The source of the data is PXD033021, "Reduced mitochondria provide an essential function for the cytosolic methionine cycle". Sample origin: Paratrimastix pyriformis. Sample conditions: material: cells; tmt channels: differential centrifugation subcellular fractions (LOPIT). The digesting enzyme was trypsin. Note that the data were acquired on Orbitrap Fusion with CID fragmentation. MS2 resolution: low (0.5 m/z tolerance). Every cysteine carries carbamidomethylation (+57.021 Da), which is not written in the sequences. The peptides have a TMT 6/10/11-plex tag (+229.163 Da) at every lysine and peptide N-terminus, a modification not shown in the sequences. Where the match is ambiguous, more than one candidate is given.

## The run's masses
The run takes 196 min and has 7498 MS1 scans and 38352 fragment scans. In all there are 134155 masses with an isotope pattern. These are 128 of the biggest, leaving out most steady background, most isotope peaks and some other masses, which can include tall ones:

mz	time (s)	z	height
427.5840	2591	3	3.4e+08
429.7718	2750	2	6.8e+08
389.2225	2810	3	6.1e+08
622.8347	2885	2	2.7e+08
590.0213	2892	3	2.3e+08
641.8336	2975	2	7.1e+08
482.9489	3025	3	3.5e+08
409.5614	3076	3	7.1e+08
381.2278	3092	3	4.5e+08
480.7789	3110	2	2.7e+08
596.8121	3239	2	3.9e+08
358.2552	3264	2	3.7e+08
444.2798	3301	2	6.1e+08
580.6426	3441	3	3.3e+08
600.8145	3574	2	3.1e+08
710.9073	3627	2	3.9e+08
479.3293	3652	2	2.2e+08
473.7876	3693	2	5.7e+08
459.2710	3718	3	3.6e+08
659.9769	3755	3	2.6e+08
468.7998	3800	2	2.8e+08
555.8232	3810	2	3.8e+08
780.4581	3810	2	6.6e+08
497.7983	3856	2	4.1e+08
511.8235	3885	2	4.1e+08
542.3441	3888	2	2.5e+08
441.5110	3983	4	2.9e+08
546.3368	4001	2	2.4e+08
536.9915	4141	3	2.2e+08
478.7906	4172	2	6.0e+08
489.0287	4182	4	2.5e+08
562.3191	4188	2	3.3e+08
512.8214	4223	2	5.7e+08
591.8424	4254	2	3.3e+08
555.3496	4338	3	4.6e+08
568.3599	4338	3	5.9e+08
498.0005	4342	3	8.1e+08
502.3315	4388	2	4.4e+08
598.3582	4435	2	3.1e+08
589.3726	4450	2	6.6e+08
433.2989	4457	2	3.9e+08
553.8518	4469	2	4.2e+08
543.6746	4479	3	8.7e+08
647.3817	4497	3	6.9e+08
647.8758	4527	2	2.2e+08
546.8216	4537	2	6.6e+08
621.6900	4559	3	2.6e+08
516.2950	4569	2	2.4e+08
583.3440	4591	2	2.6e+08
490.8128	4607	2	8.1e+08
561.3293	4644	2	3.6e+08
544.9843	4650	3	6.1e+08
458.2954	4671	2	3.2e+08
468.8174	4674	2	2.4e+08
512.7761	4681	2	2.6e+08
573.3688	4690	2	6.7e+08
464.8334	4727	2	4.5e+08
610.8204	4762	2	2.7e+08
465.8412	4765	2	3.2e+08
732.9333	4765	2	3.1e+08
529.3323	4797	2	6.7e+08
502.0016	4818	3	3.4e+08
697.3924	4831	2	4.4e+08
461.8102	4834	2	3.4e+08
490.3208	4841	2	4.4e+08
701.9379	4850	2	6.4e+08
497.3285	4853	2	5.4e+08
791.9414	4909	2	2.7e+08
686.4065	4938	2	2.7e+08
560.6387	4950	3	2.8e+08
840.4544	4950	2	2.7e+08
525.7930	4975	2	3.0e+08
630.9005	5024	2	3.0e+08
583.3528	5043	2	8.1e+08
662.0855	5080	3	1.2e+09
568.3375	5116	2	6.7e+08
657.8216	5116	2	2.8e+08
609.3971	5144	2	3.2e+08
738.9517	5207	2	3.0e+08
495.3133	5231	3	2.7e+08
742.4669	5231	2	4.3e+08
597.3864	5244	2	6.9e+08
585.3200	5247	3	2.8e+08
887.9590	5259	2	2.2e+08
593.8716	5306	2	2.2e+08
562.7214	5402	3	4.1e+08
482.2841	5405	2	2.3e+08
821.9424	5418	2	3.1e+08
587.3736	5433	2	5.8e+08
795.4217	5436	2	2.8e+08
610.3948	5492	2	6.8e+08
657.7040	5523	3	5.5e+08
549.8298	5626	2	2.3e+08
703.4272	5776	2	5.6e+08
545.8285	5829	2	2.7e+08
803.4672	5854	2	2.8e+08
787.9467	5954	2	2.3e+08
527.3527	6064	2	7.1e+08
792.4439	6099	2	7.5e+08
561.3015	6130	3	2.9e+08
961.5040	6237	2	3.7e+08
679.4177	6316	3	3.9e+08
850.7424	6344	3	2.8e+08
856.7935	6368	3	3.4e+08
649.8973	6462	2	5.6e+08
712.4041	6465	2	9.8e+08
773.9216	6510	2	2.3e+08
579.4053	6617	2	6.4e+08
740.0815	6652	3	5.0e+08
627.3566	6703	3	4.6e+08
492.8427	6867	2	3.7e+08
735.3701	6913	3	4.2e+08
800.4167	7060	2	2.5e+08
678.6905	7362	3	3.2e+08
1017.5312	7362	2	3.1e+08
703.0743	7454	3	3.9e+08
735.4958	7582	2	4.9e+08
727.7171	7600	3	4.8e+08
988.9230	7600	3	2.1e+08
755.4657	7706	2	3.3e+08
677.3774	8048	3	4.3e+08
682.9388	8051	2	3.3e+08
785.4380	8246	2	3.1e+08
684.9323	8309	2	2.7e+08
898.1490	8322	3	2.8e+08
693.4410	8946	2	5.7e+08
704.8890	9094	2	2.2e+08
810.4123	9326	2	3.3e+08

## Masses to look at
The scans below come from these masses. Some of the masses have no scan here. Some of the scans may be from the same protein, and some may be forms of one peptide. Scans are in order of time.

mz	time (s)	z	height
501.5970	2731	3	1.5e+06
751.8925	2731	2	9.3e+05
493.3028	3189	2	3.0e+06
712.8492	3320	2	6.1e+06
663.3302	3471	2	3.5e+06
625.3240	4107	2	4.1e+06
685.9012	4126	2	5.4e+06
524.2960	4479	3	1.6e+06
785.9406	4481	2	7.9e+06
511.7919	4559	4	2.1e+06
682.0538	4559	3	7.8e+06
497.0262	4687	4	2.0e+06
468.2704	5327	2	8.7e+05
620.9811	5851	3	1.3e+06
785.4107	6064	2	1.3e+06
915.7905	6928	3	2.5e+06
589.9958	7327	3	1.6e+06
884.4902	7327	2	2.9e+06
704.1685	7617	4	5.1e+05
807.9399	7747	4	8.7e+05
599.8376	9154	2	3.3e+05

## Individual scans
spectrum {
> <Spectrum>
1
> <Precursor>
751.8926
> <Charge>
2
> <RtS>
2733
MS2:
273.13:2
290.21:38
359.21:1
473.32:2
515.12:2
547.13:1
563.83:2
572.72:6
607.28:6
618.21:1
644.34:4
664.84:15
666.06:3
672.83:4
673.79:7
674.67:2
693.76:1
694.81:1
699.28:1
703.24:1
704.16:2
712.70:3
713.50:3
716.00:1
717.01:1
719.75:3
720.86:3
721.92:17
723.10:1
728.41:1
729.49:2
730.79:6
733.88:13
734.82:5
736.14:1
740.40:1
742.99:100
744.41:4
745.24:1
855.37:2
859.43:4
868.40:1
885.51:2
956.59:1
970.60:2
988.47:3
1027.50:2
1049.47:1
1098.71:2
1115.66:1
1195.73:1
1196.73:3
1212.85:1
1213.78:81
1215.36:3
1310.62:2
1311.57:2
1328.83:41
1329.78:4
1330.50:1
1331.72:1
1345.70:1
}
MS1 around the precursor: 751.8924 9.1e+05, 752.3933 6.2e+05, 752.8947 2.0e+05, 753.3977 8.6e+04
Assignments:
* 290.21 = y2 +DR
* 859.43 = y8
* 988.47 = y9 +E
* 572.72 = y10++ +R
* 644.34 = b3 +ERE
* 956.59 = b6 +LQA
* 1098.71 = b8 +AA
* 1213.78 = b9 +D
* 1328.83 = b10 +D
* 664.84 = b10++
* 1196.73 = b9-NH3
* 729.49 = a4
* 742.99 = parent-H2O++
* 1329.78 = b10 isotope
Peptide: ERELQAAADDR (almost certain, 99%)
Protein: Serine/threonine protein kinase (PAPYR_6468, A0ABQ8UIB9)

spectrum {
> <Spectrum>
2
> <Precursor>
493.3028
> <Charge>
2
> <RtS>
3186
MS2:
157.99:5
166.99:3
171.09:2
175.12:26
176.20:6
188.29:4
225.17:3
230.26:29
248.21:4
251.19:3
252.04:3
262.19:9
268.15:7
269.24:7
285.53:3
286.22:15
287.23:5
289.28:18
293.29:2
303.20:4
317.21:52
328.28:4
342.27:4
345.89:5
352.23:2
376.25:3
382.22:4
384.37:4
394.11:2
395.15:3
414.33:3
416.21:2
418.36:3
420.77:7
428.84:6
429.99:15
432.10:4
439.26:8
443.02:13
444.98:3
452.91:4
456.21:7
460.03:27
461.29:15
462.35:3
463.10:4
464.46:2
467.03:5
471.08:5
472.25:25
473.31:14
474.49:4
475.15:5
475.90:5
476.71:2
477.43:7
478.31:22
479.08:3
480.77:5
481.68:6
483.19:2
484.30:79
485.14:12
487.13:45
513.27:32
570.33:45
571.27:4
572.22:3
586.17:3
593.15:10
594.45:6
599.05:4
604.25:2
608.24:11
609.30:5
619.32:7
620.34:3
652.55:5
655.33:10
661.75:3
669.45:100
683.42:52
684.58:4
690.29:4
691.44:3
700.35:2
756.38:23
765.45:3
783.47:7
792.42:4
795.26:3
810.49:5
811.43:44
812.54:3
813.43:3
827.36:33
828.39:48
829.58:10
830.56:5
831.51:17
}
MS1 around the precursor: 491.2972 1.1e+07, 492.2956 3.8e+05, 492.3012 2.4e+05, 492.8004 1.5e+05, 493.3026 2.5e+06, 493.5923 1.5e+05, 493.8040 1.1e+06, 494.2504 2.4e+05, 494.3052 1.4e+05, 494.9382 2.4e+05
Assignments:
* 175.12 = y1 +R
* 303.20 = y2 +Q
* 416.21 = y3 +L
* 473.31 = y4 +G
* 669.45 = y6 +PV
* 317.21 = b1 +S
* 414.33 = b2 +P
* 513.27 = b3 +V
* 570.33 = b4 +G
* 683.42 = b5 +L
* 811.43 = b6 +Q
* 456.21 = y4-NH3
* 289.28 = a1
* 484.30 = parent-H2O++
* 474.49 = y4 isotope
* 571.27 = b4 isotope
* 684.58 = b5 isotope
* 812.54 = b6 isotope
Peptide: SPVGLQR (highly likely, 85%)
Protein: Uncharacterized protein (PAPYR_10929, A0ABQ8U7J3)

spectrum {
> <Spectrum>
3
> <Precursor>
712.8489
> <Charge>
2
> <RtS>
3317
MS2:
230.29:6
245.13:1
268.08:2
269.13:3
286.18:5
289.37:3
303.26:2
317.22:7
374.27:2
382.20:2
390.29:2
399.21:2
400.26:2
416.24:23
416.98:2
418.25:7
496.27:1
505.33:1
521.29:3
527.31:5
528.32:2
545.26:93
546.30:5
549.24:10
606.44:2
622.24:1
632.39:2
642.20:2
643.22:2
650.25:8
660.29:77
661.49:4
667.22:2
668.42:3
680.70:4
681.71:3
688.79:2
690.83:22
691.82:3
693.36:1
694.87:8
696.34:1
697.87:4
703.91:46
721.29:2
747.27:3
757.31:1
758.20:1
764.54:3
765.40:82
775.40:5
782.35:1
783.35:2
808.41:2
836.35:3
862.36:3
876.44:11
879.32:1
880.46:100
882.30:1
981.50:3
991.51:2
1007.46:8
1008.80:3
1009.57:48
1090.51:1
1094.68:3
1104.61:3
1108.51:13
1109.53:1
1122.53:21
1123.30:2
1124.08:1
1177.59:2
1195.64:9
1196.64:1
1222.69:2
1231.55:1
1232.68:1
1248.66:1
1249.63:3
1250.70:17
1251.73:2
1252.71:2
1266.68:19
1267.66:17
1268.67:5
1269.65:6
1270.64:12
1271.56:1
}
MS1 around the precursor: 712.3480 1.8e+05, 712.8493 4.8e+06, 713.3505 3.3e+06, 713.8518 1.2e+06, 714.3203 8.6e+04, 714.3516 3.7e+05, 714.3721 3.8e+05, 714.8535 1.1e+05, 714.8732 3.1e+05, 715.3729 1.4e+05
Assignments:
* 303.26 = y2 +QR
* 416.24 = y3 +I
* 545.26 = y4 +E
* 660.29 = y5 +D
* 775.40 = y6 +D
* 876.44 = y7 +T
* 1007.46 = y8 +M
* 1108.51 = y9 +T
* 317.22 = b1 +S
* 418.25 = b2 +T
* 549.24 = b3 +M
* 650.25 = b4 +T
* 765.40 = b5 +D
* 880.46 = b6 +D
* 1009.57 = b7 +E
* 1122.53 = b8 +I
* 1250.70 = b9 +Q
* 286.18 = y2-NH3
* 399.21 = y3-NH3
* 527.31 = y4-H2O
* 643.22 = y5-NH3
* 747.27 = b5-H2O
* 862.36 = b6-H2O
* 991.51 = b7-H2O
* 1104.61 = b8-H2O
* 289.37 = a1
* 521.29 = a3
* 981.50 = a7
* 1222.69 = a9
* 703.91 = parent-H2O++
* 546.30 = y4 isotope
* 1109.53 = y9 isotope
* 1251.73 = b9 isotope
Peptide: STMTDDEIQR (almost certain, 99%)
Protein: Serine/threonine protein kinase (PAPYR_6468, A0ABQ8UIB9)

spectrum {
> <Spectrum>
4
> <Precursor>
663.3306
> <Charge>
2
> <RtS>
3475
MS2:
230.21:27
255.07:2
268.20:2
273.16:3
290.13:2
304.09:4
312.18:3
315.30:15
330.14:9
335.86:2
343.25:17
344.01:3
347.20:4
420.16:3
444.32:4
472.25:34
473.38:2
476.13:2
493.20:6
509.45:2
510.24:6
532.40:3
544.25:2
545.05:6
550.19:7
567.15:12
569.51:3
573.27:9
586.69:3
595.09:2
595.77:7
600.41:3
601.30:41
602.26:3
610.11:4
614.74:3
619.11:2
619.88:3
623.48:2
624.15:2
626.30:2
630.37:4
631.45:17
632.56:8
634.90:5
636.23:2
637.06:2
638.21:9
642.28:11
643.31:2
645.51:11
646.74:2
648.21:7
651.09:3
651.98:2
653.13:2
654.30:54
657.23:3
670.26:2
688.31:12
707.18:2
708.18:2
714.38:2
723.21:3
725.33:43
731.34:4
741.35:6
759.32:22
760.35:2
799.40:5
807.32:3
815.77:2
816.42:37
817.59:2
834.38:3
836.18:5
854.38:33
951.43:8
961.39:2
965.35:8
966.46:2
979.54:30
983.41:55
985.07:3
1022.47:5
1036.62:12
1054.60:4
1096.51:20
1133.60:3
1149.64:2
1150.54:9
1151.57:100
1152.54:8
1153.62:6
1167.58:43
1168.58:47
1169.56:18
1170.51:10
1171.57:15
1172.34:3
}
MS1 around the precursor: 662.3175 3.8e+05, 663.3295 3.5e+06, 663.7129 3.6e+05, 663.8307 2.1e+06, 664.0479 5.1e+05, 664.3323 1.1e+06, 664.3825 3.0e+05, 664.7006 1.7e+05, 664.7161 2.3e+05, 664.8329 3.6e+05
Assignments:
* 290.13 = y2 +DR
* 347.20 = y3 +G
* 510.24 = y4 +Y
* 567.15 = y5 +G
* 638.21 = y6 +A
* 725.33 = y7 +S
* 854.38 = y8 +E
* 983.41 = y9 +E
* 343.25 = b1 +I
* 472.25 = b2 +E
* 601.30 = b3 +E
* 688.31 = b4 +S
* 759.32 = b5 +A
* 816.42 = b6 +G
* 979.54 = b7 +Y
* 1036.62 = b8 +G
* 1151.57 = b9 +D
* 273.16 = y2-NH3
* 330.14 = y3-NH3
* 493.20 = y4-NH3
* 550.19 = y5-NH3
* 965.35 = y9-H2O
* 670.26 = b4-H2O
* 741.35 = b5-H2O
* 961.39 = b7-H2O
* 1133.60 = b9-H2O
* 315.30 = a1
* 444.32 = a2
* 573.27 = a3
* 654.30 = parent-H2O++
* 473.38 = b2 isotope
* 602.26 = b3 isotope
* 760.35 = b5 isotope
* 817.59 = b6 isotope
* 1152.54 = b9 isotope
Peptide: IEESAGYGDR (almost certain, 99%)
Protein: Uncharacterized protein (PAPYR_310, A0ABQ8UVD8)

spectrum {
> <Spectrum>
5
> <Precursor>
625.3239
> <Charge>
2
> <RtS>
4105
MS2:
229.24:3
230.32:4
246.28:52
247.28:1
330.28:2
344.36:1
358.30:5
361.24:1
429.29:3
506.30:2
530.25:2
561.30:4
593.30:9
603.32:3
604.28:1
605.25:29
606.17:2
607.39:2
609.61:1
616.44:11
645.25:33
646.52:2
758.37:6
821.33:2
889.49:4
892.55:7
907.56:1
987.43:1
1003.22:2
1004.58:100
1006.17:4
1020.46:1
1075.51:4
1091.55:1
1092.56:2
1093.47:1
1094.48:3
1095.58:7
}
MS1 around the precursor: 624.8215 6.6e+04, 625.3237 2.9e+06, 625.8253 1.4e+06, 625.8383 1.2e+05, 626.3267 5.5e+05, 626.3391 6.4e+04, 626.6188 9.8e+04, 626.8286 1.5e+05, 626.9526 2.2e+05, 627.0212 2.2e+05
Assignments:
* 246.28 = y2 +AR
* 361.24 = y3 +D
* 605.25 = y5 +LM
* 821.33 = y7 +TD
* 892.55 = y8 +A
* 358.30 = b1 +Q
* 429.29 = b2 +A
* 530.25 = b3 +T
* 645.25 = b4 +D
* 758.37 = b5 +L
* 889.49 = b6 +M
* 1004.58 = b7 +D
* 1075.51 = b8 +A
* 229.24 = y2-NH3
* 330.28 = a1
* 616.44 = parent-H2O++
* 606.17 = y5 isotope
Peptide: QATDLMDAR (almost certain, 99%)
Protein: UPF0769 protein C21orf59 (PAPYR_7799, A0ABQ8UFH2)

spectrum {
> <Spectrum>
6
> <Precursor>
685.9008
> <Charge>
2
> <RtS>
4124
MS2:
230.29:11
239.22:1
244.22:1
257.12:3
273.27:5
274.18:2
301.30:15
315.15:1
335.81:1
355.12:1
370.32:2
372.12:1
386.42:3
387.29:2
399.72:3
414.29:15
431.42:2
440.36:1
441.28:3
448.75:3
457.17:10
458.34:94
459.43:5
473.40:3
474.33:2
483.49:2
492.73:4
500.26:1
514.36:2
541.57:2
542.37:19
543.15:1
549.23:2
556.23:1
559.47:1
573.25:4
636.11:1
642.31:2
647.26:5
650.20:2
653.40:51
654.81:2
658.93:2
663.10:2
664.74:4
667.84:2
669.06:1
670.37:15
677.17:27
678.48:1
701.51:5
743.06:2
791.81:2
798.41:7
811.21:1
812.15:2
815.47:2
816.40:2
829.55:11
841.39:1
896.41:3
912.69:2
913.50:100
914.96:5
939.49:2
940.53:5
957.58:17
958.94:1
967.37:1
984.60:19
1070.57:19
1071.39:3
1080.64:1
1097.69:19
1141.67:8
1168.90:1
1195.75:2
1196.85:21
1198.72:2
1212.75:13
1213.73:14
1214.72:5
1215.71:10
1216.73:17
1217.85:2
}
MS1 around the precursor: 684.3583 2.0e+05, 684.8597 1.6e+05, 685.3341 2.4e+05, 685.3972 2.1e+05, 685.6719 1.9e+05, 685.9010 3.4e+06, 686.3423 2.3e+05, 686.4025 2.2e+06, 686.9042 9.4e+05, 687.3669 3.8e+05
Assignments:
* 387.29 = y3 +LVR
* 458.34 = y4 +A
* 573.25 = y5 +D
* 701.51 = y6 +Q
* 829.55 = y7 +Q
* 957.58 = y8 +Q
* 1070.57 = y9 +L
* 301.30 = b1 +A
* 414.29 = b2 +L
* 542.37 = b3 +Q
* 670.37 = b4 +Q
* 798.41 = b5 +Q
* 913.50 = b6 +D
* 984.60 = b7 +A
* 1097.69 = b8 +L
* 1196.85 = b9 +V
* 257.12 = y2-NH3
* 370.32 = y3-NH3
* 441.28 = y4-NH3
* 939.49 = y8-H2O
* 940.53 = y8-NH3
* 653.40 = b4-NH3
* 896.41 = b6-NH3
* 273.27 = a1
* 386.42 = a2
* 514.36 = a3
* 677.17 = parent-H2O++
* 459.43 = y4 isotope
* 1071.39 = y9 isotope
Peptide: ALQQQDALVR (almost certain, 99%)
Protein: Uncharacterized protein (PAPYR_9373, A0ABQ8U8I2)

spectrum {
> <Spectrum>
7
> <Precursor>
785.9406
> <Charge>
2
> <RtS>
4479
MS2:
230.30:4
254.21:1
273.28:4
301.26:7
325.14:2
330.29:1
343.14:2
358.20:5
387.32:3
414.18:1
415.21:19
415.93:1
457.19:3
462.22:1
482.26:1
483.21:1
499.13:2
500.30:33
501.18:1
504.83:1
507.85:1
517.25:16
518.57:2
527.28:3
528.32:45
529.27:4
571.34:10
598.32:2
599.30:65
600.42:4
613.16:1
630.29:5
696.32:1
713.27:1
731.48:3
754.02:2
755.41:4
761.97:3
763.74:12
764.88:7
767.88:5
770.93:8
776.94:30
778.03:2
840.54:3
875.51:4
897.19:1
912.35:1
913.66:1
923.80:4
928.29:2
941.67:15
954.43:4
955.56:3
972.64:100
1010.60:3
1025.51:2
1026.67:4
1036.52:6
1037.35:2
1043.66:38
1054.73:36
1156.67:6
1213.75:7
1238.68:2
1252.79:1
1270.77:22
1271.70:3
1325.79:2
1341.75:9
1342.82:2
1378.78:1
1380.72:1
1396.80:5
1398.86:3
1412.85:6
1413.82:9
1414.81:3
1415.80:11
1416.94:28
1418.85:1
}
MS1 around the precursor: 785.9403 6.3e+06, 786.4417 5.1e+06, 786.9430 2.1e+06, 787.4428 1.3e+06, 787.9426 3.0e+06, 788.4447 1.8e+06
Assignments:
* 517.25 = y5
* 630.29 = y6 +L
* 731.48 = y7 +T
* 875.51 = y9 +SG
* 972.64 = y10 +P
* 1043.66 = y11 +A
* 1156.67 = y12 +L
* 1213.75 = y13 +G
* 1270.77 = y14 +G
* 301.26 = b1 +A
* 358.20 = b2 +G
* 415.21 = b3 +G
* 528.32 = b4 +L
* 599.30 = b5 +A
* 840.54 = b8 +PSG
* 941.67 = b9 +T
* 1054.73 = b10 +L
* 1238.68 = b12 +PS
* 1325.79 = b13 +S
* 1396.80 = b14 +A
* 954.43 = y10-H2O
* 1025.51 = y11-H2O
* 1036.52 = b10-H2O
* 273.28 = a1
* 387.32 = a3
* 571.34 = a5
* 500.30 = y5-NH3 or a4
* 776.94 = parent-H2O++
* 529.27 = b4 isotope
* 600.42 = b5 isotope
* 1037.35 = b10-H2O isotope
* 1271.70 = y14 isotope
Peptide: AGGLAPSGTLPSSAR (almost certain, 99%)
Protein: UPF0769 protein C21orf59 (PAPYR_7799, A0ABQ8UFH2)

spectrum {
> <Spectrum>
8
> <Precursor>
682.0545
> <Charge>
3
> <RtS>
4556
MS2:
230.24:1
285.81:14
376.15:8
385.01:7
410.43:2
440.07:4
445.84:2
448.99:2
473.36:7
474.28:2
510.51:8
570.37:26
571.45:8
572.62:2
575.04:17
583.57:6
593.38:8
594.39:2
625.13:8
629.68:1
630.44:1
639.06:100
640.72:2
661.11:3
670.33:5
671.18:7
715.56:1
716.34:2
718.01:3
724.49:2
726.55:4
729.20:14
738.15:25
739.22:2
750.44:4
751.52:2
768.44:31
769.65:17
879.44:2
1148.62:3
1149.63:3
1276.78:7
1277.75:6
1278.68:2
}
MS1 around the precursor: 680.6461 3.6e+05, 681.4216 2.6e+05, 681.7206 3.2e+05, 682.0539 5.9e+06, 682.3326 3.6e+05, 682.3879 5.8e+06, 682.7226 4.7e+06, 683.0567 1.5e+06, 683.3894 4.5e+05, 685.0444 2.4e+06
Assignments:
* 376.15 = y1 +K
* 473.36 = y2 +P
* 570.37 = y3 +P
* 285.81 = y3++
* 768.44 = y5 +PT
* 448.99 = y6++ +Q
* 726.55 = y11++
* 593.38 = b3 +LLH
* 410.43 = b5++ +PE
* 445.84 = b6++ +A
* 510.51 = b7++ +E
* 1148.62 = b8 +E
* 575.04 = b8++
* 1276.78 = b9 +Q
* 639.06 = b9++
* 738.15 = b11++ +PT
* 750.44 = y5-H2O
* 879.44 = y6-NH3
* 729.20 = b11-H2O++ or b11-NH3++
* 474.28 = y2 isotope
* 571.45 = y3 isotope
* 594.39 = b3 isotope
* 751.52 = y5-H2O isotope
* 1149.63 = b8 isotope
* 1277.75 = b9 isotope
Peptide: LLHPEAEEQPTPPK (almost certain, 99%)
Protein: UPF0769 protein C21orf59 (PAPYR_7799, A0ABQ8UFH2)

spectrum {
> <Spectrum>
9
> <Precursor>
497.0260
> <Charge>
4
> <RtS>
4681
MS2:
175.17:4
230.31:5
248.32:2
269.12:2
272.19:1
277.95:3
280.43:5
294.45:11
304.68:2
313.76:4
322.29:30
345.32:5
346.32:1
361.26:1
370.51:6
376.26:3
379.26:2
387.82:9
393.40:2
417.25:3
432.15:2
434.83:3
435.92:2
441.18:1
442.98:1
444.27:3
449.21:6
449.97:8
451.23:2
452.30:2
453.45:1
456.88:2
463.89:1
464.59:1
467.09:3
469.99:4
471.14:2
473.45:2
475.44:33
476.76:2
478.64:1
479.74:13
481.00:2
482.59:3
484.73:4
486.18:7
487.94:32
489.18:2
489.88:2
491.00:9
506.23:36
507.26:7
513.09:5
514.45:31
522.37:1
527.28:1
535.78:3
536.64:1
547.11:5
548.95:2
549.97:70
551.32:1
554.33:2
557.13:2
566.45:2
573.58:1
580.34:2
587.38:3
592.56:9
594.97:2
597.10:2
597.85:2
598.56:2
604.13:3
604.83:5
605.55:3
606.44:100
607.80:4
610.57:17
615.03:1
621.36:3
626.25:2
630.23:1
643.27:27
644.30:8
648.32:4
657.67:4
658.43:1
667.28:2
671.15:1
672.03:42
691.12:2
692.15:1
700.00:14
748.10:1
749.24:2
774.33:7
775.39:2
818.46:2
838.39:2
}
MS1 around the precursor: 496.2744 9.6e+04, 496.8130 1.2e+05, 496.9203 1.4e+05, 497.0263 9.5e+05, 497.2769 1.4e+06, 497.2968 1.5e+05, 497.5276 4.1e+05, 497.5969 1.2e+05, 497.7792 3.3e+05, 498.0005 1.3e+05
Assignments:
* 175.17 = y1 +R
* 449.21 = y3 +CN
* 506.23 = y4 +G
* 643.27 = y5 +H
* 322.29 = y5++
* 774.33 = y6 +M
* 387.82 = y6++
* 444.27 = y7++ +L
* 479.74 = y8++ +A
* 700.00 = y12++
* 587.38 = b1 +K
* 294.45 = b1++
* 514.45 = b5++
* 549.97 = b6++ +A
* 606.44 = b7++ +L
* 672.03 = b8++ +M
* 507.26 = y4 isotope
* 644.30 = y5 isotope
* 775.39 = y6 isotope
Peptide: KPTIEALMHGCNR (almost certain, 99%)
Protein: 26S proteasome non-ATPase regulatory subunit 14 (PAPYR_7164, A0ABQ8UG51)

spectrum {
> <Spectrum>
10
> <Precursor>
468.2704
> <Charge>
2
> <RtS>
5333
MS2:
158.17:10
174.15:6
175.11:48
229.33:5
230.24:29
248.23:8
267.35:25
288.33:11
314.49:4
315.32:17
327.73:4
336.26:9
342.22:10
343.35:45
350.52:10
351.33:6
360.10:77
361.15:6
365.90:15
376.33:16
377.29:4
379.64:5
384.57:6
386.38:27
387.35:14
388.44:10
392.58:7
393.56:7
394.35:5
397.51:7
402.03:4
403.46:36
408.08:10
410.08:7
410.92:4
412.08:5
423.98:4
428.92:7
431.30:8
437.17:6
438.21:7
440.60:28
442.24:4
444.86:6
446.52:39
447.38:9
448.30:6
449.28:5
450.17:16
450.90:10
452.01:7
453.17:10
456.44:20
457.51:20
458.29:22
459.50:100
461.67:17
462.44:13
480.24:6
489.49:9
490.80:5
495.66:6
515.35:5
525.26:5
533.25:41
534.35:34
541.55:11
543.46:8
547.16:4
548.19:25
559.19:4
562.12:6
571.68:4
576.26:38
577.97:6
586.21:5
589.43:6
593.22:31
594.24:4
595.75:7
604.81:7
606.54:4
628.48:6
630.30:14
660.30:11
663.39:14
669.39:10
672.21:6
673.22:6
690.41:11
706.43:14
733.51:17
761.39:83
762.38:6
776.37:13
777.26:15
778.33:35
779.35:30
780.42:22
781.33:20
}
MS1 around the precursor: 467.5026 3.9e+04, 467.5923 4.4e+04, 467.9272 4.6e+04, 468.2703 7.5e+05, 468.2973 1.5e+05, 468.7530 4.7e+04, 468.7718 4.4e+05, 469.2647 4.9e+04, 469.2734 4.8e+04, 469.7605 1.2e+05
Assignments: -
Peptide: none found

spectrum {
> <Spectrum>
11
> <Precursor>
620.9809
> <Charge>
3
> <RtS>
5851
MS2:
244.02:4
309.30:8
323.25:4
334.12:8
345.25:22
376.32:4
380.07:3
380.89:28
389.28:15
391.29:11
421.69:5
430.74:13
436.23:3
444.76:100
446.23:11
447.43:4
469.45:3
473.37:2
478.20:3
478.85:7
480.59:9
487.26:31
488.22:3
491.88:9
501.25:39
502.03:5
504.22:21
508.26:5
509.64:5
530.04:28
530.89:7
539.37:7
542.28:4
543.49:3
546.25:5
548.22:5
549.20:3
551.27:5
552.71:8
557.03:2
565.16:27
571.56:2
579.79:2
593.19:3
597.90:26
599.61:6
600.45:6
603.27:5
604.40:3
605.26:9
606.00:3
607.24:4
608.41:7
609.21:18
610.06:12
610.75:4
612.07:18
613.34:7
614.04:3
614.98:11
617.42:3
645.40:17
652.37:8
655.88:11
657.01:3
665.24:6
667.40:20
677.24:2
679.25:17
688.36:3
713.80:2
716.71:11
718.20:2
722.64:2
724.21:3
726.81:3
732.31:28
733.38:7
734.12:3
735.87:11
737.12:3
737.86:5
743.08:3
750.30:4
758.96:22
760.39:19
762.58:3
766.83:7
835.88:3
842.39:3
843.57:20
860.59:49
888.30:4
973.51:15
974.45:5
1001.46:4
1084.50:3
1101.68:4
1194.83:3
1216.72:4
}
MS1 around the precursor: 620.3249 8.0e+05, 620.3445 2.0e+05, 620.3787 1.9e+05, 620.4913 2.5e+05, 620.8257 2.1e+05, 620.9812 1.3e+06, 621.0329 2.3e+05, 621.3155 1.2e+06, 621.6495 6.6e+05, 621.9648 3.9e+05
Assignments:
* 391.29 = y3 +TDR
* 504.22 = y4 +I
* 860.59 = y7 +QDL
* 430.74 = y7++
* 973.51 = y8 +I
* 487.26 = y8++
* 1101.68 = y9 +Q
* 1216.72 = y10 +D
* 609.21 = y10++
* 758.96 = y12++ +YH
* 345.25 = b1 +D
* 508.26 = b2 +Y
* 645.40 = b3 +H
* 760.39 = b4 +D
* 380.89 = b4++
* 444.76 = b5++ +Q
* 1001.46 = b6 +I
* 501.25 = b6++
* 565.16 = b7++ +Q
* 679.25 = b9++ +DL
* 735.87 = b10++ +I
* 732.31 = y6 or a4
* 974.45 = y8 isotope
Peptide: DYHDQIQDLITDR (almost certain, 99%)
Protein: Non-SMC condensin II complex subunit D3 L homeolog (PAPYR_733, A0ABQ8V0W3)

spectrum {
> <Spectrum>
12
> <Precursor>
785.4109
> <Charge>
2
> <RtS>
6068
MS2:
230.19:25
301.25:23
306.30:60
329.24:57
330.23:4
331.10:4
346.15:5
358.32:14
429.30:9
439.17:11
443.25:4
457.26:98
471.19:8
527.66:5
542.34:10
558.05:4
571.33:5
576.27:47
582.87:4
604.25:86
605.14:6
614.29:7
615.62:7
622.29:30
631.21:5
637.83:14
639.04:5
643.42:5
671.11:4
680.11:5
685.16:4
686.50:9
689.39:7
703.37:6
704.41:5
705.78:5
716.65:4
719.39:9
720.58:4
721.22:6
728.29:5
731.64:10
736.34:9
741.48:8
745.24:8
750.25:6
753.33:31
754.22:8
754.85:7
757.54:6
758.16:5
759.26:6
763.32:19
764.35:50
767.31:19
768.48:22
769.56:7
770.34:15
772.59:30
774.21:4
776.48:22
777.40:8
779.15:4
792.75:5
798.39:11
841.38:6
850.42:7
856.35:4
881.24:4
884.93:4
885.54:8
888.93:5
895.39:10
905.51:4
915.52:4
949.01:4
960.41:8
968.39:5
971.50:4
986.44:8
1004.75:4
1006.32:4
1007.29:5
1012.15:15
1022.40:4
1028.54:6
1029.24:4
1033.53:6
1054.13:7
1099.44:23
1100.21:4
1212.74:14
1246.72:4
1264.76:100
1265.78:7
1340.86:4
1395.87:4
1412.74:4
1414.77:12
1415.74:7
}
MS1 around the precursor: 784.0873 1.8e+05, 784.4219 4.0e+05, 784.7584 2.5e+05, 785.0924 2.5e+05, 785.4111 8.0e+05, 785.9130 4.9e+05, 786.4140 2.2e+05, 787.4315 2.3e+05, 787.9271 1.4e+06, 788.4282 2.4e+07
Assignments:
* 306.30 = y2 +MR
* 798.39 = y6
* 1028.54 = y8 +TE
* 1099.44 = y9 +A
* 1212.74 = y10 +L
* 358.32 = b1 +Q
* 471.19 = b2 +L
* 542.34 = b3 +A
* 643.42 = b4 +T
* 772.59 = b5 +E
* 885.54 = b6 +L
* 1264.76 = b9 +TYD
* 1395.87 = b10 +M
* 1246.72 = b9-H2O
* 615.62 = a4
* 776.48 = parent-H2O++
* 1265.78 = b9 isotope
Peptide: QLATELTYDMR (almost certain, 99%)
Protein: Non-SMC condensin II complex subunit D3 L homeolog (PAPYR_733, A0ABQ8V0W3)

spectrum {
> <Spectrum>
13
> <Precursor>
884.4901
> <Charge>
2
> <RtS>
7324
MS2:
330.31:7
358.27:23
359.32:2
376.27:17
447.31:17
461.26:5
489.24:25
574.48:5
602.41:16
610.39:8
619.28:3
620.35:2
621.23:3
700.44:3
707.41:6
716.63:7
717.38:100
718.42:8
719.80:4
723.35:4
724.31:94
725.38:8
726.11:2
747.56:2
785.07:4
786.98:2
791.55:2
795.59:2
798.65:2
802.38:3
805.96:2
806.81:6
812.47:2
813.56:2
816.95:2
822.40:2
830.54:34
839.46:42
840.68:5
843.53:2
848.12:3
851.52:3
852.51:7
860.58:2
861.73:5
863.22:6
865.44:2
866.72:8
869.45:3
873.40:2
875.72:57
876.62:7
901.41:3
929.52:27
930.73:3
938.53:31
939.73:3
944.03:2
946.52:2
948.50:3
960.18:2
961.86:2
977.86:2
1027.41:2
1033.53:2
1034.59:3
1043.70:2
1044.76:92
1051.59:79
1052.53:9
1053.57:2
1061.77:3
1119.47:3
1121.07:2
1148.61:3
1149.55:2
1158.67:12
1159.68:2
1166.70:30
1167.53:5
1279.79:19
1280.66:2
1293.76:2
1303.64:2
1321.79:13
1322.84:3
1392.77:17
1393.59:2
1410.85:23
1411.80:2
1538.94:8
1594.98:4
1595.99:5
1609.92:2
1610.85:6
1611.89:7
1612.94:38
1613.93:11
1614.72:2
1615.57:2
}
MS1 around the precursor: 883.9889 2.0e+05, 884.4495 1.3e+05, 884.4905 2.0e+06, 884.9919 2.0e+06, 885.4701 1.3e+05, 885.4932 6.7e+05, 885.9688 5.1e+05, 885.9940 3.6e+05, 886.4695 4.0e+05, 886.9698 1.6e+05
Assignments:
* 376.27 = y1 +K
* 447.31 = y2 +A
* 610.39 = y3 +Y
* 724.31 = y4 +N
* 839.46 = y5 +D
* 938.53 = y6 +V
* 1051.59 = y7 +L
* 1166.70 = y8 +D
* 1279.79 = y9 +L
* 1410.85 = y10 +M
* 358.27 = b1 +Q
* 489.24 = b2 +M
* 602.41 = b3 +L
* 717.38 = b4 +D
* 830.54 = b5 +L
* 929.52 = b6 +V
* 1044.76 = b7 +D
* 1158.67 = b8 +N
* 1321.79 = b9 +Y
* 1392.77 = b10 +A
* 707.41 = y4-NH3
* 822.40 = y5-NH3
* 1033.53 = y7-H2O
* 1034.59 = y7-NH3
* 1148.61 = y8-H2O
* 700.44 = b4-NH3
* 812.47 = b5-H2O
* 813.56 = b5-NH3
* 1303.64 = b9-H2O
* 330.31 = a1
* 461.26 = a2
* 574.48 = a3
* 875.72 = parent-H2O++
* 718.42 = b4 isotope
* 725.38 = y4 isotope
* 1052.53 = y7 isotope
* 1159.68 = b8 isotope
* 1167.53 = y8 isotope
* 1280.66 = y9 isotope
* 1322.84 = b9 isotope
* 1393.59 = b10 isotope
* 1411.80 = y10 isotope
Peptide: QMLDLVDNYAK (almost certain, 99%)
Protein: 26S proteasome non-ATPase regulatory subunit 14 (PAPYR_7164, A0ABQ8UG51)

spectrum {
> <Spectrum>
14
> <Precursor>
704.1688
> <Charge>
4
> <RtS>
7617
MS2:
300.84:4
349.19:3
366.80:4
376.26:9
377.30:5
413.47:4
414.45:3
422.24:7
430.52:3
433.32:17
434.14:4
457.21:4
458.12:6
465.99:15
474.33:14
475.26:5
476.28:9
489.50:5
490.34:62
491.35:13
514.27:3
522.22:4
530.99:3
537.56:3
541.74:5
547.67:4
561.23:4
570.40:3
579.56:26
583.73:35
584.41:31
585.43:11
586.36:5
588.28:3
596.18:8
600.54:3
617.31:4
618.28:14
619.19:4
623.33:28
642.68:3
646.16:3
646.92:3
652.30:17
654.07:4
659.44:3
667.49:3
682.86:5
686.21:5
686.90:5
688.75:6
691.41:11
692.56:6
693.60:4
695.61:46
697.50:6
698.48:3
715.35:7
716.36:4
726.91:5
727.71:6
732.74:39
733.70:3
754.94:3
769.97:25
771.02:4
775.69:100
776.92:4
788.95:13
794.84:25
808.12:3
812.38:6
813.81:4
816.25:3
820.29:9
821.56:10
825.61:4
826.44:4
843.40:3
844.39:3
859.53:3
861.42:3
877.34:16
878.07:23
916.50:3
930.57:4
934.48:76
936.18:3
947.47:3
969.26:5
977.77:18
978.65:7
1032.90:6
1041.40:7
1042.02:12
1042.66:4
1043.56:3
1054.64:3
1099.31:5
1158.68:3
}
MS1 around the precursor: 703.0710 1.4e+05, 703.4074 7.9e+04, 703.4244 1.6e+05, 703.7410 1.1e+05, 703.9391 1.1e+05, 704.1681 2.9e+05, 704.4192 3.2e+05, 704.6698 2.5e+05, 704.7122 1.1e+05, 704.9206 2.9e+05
Assignments: -
Peptide: no reliable match

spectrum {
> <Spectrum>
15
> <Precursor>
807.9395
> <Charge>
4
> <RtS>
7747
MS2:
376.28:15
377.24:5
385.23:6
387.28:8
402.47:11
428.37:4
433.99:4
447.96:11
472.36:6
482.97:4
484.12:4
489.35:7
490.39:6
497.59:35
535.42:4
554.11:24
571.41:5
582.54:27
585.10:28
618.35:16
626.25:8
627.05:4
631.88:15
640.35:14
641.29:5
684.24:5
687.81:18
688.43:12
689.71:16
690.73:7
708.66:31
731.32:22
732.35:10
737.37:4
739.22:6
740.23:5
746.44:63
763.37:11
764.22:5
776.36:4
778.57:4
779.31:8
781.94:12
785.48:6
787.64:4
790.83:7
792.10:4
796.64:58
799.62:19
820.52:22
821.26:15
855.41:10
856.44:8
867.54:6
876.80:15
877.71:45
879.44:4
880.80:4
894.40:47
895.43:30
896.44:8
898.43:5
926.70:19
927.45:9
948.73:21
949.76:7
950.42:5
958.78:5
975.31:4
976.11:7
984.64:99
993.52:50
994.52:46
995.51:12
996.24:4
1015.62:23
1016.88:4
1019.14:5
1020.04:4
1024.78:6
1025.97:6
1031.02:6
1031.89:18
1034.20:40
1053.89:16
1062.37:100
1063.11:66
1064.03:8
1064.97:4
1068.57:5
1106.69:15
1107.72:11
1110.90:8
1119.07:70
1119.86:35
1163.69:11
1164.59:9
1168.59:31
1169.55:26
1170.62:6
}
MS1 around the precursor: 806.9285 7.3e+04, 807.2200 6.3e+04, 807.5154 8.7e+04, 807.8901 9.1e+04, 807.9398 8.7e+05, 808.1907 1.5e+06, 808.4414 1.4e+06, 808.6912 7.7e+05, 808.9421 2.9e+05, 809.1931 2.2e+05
Assignments:
* 387.28 = y3 +VIR
* 855.41 = y7
* 1168.59 = y10 +PTD
* 763.37 = y11++ +K
* 820.52 = y12++ +N
* 926.70 = y14++ +VL
* 1062.37 = y17++ +GVD
* 708.66 = y17+++
* 1119.07 = y18++ +I
* 746.44 = y18+++
* 779.31 = y19+++ +V
* 571.41 = b3 +IID
* 731.32 = b4 +C
* 894.40 = b5 +Y
* 993.52 = b6 +V
* 1106.69 = b7 +I
* 1163.69 = b8 +G
* 1031.02 = b14++
* 585.10 = y13+++ or y10++
* 732.35 = b4 isotope
* 895.43 = b5 isotope
* 1107.72 = b7 isotope
* 1164.59 = b8 isotope
* 1169.55 = y10 isotope
Peptide: IIDCYVIGVDVLNKPTDHSEDVIR (almost certain, 99%)
Protein: Uncharacterized protein (PAPYR_310, A0ABQ8UVD8)

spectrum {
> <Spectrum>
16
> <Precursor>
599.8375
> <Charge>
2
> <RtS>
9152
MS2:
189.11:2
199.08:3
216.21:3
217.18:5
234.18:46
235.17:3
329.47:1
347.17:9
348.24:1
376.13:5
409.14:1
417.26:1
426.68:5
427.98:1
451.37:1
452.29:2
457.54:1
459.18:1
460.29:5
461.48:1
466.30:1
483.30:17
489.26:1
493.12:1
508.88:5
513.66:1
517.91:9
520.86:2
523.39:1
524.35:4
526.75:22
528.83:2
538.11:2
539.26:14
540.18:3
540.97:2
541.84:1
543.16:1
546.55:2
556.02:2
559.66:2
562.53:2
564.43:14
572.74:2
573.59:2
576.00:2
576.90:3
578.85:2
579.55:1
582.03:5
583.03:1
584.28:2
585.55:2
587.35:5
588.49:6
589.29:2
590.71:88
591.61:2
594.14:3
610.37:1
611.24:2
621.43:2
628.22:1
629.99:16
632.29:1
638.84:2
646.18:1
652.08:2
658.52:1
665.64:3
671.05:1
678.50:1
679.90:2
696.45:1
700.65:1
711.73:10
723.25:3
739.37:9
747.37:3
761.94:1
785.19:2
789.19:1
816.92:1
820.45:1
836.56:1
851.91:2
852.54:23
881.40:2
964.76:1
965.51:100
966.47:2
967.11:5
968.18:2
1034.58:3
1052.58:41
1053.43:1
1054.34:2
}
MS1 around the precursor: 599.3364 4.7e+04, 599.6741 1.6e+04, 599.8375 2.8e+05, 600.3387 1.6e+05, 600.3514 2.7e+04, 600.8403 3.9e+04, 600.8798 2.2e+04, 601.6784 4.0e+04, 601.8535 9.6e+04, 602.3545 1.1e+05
Assignments:
* 234.18 = y2 +SQ
* 347.17 = y3 +L
* 460.29 = y4 +L
* 588.49 = y5 +Q
* 524.35 = b2 +FF
* 739.37 = b4 +SQ
* 852.54 = b5 +L
* 965.51 = b6 +L
* 1052.58 = b7 +S
* 217.18 = y2-NH3
* 1034.58 = b7-H2O
* 590.71 = parent-H2O++
* 461.48 = y4 isotope
* 966.47 = b6 isotope
* 1053.43 = b7 isotope
Peptide: FFSQLLSQ (almost certain, 99%)
Protein: Uncharacterized protein (PAPYR_3576, A0ABQ8UR55)

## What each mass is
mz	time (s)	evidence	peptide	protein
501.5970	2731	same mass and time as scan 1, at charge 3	ERELQAAADDR	Serine/threonine protein kinase (A0ABQ8UIB9)
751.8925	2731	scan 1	ERELQAAADDR	Serine/threonine protein kinase (A0ABQ8UIB9)
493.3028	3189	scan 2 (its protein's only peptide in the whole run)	SPVGLQR	Uncharacterized protein (A0ABQ8U7J3) (rests on one peptide)
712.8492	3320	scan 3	STMTDDEIQR	Serine/threonine protein kinase (A0ABQ8UIB9)
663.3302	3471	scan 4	IEESAGYGDR	Uncharacterized protein (A0ABQ8UVD8)
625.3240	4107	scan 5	QATDLMDAR	UPF0769 protein C21orf59 (A0ABQ8UFH2)
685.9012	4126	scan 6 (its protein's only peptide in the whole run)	ALQQQDALVR	Uncharacterized protein (A0ABQ8U8I2) (rests on one peptide)
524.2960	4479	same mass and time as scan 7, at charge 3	AGGLAPSGTLPSSAR	UPF0769 protein C21orf59 (A0ABQ8UFH2)
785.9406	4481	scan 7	AGGLAPSGTLPSSAR	UPF0769 protein C21orf59 (A0ABQ8UFH2)
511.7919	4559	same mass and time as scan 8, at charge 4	LLHPEAEEQPTPPK	UPF0769 protein C21orf59 (A0ABQ8UFH2)
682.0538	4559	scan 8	LLHPEAEEQPTPPK	UPF0769 protein C21orf59 (A0ABQ8UFH2)
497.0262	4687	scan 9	KPTIEALMHGCNR	26S proteasome non-ATPase regulatory subunit 14 (A0ABQ8UG51)
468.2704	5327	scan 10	unlabelled	-
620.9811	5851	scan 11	DYHDQIQDLITDR	Non-SMC condensin II complex subunit D3 L homeolog (A0ABQ8V0W3)
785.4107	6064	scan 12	QLATELTYDMR	Non-SMC condensin II complex subunit D3 L homeolog (A0ABQ8V0W3)
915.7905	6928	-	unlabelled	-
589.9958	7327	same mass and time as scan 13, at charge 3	QMLDLVDNYAK	26S proteasome non-ATPase regulatory subunit 14 (A0ABQ8UG51)
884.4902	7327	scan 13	QMLDLVDNYAK	26S proteasome non-ATPase regulatory subunit 14 (A0ABQ8UG51)
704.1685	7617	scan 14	unlabelled	-
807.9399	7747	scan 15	IIDCYVIGVDVLNKPTDHSEDVIR	Uncharacterized protein (A0ABQ8UVD8)
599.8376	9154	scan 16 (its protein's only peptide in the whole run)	FFSQLLSQ	Uncharacterized protein (A0ABQ8UR55) (rests on one peptide)

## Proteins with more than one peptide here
- Scans 1 and 3: 2 peptides of Serine/threonine protein kinase (PAPYR_6468, A0ABQ8UIB9). These scans cover residues 206-215 and 252-262 of its 512 residues.
- Scans 4 and 15: 2 peptides of Uncharacterized protein (PAPYR_310, A0ABQ8UVD8). These scans cover residues 20-43 and 162-171 of its 577 residues.
- Scans 5, 7 and 8: 3 peptides of UPF0769 protein C21orf59 (PAPYR_7799, A0ABQ8UFH2). These scans cover residues 207-220, 302-310 and 322-336 of its 657 residues.
- Scans 9 and 13: 2 peptides of 26S proteasome non-ATPase regulatory subunit 14 (PAPYR_7164, A0ABQ8UG51). These scans cover residues 361-373 and 422-432 of its 488 residues.
- Scans 11 and 12: 2 peptides of Non-SMC condensin II complex subunit D3 L homeolog (PAPYR_733, A0ABQ8V0W3). These scans cover residues 1755-1778 of its 2655 residues.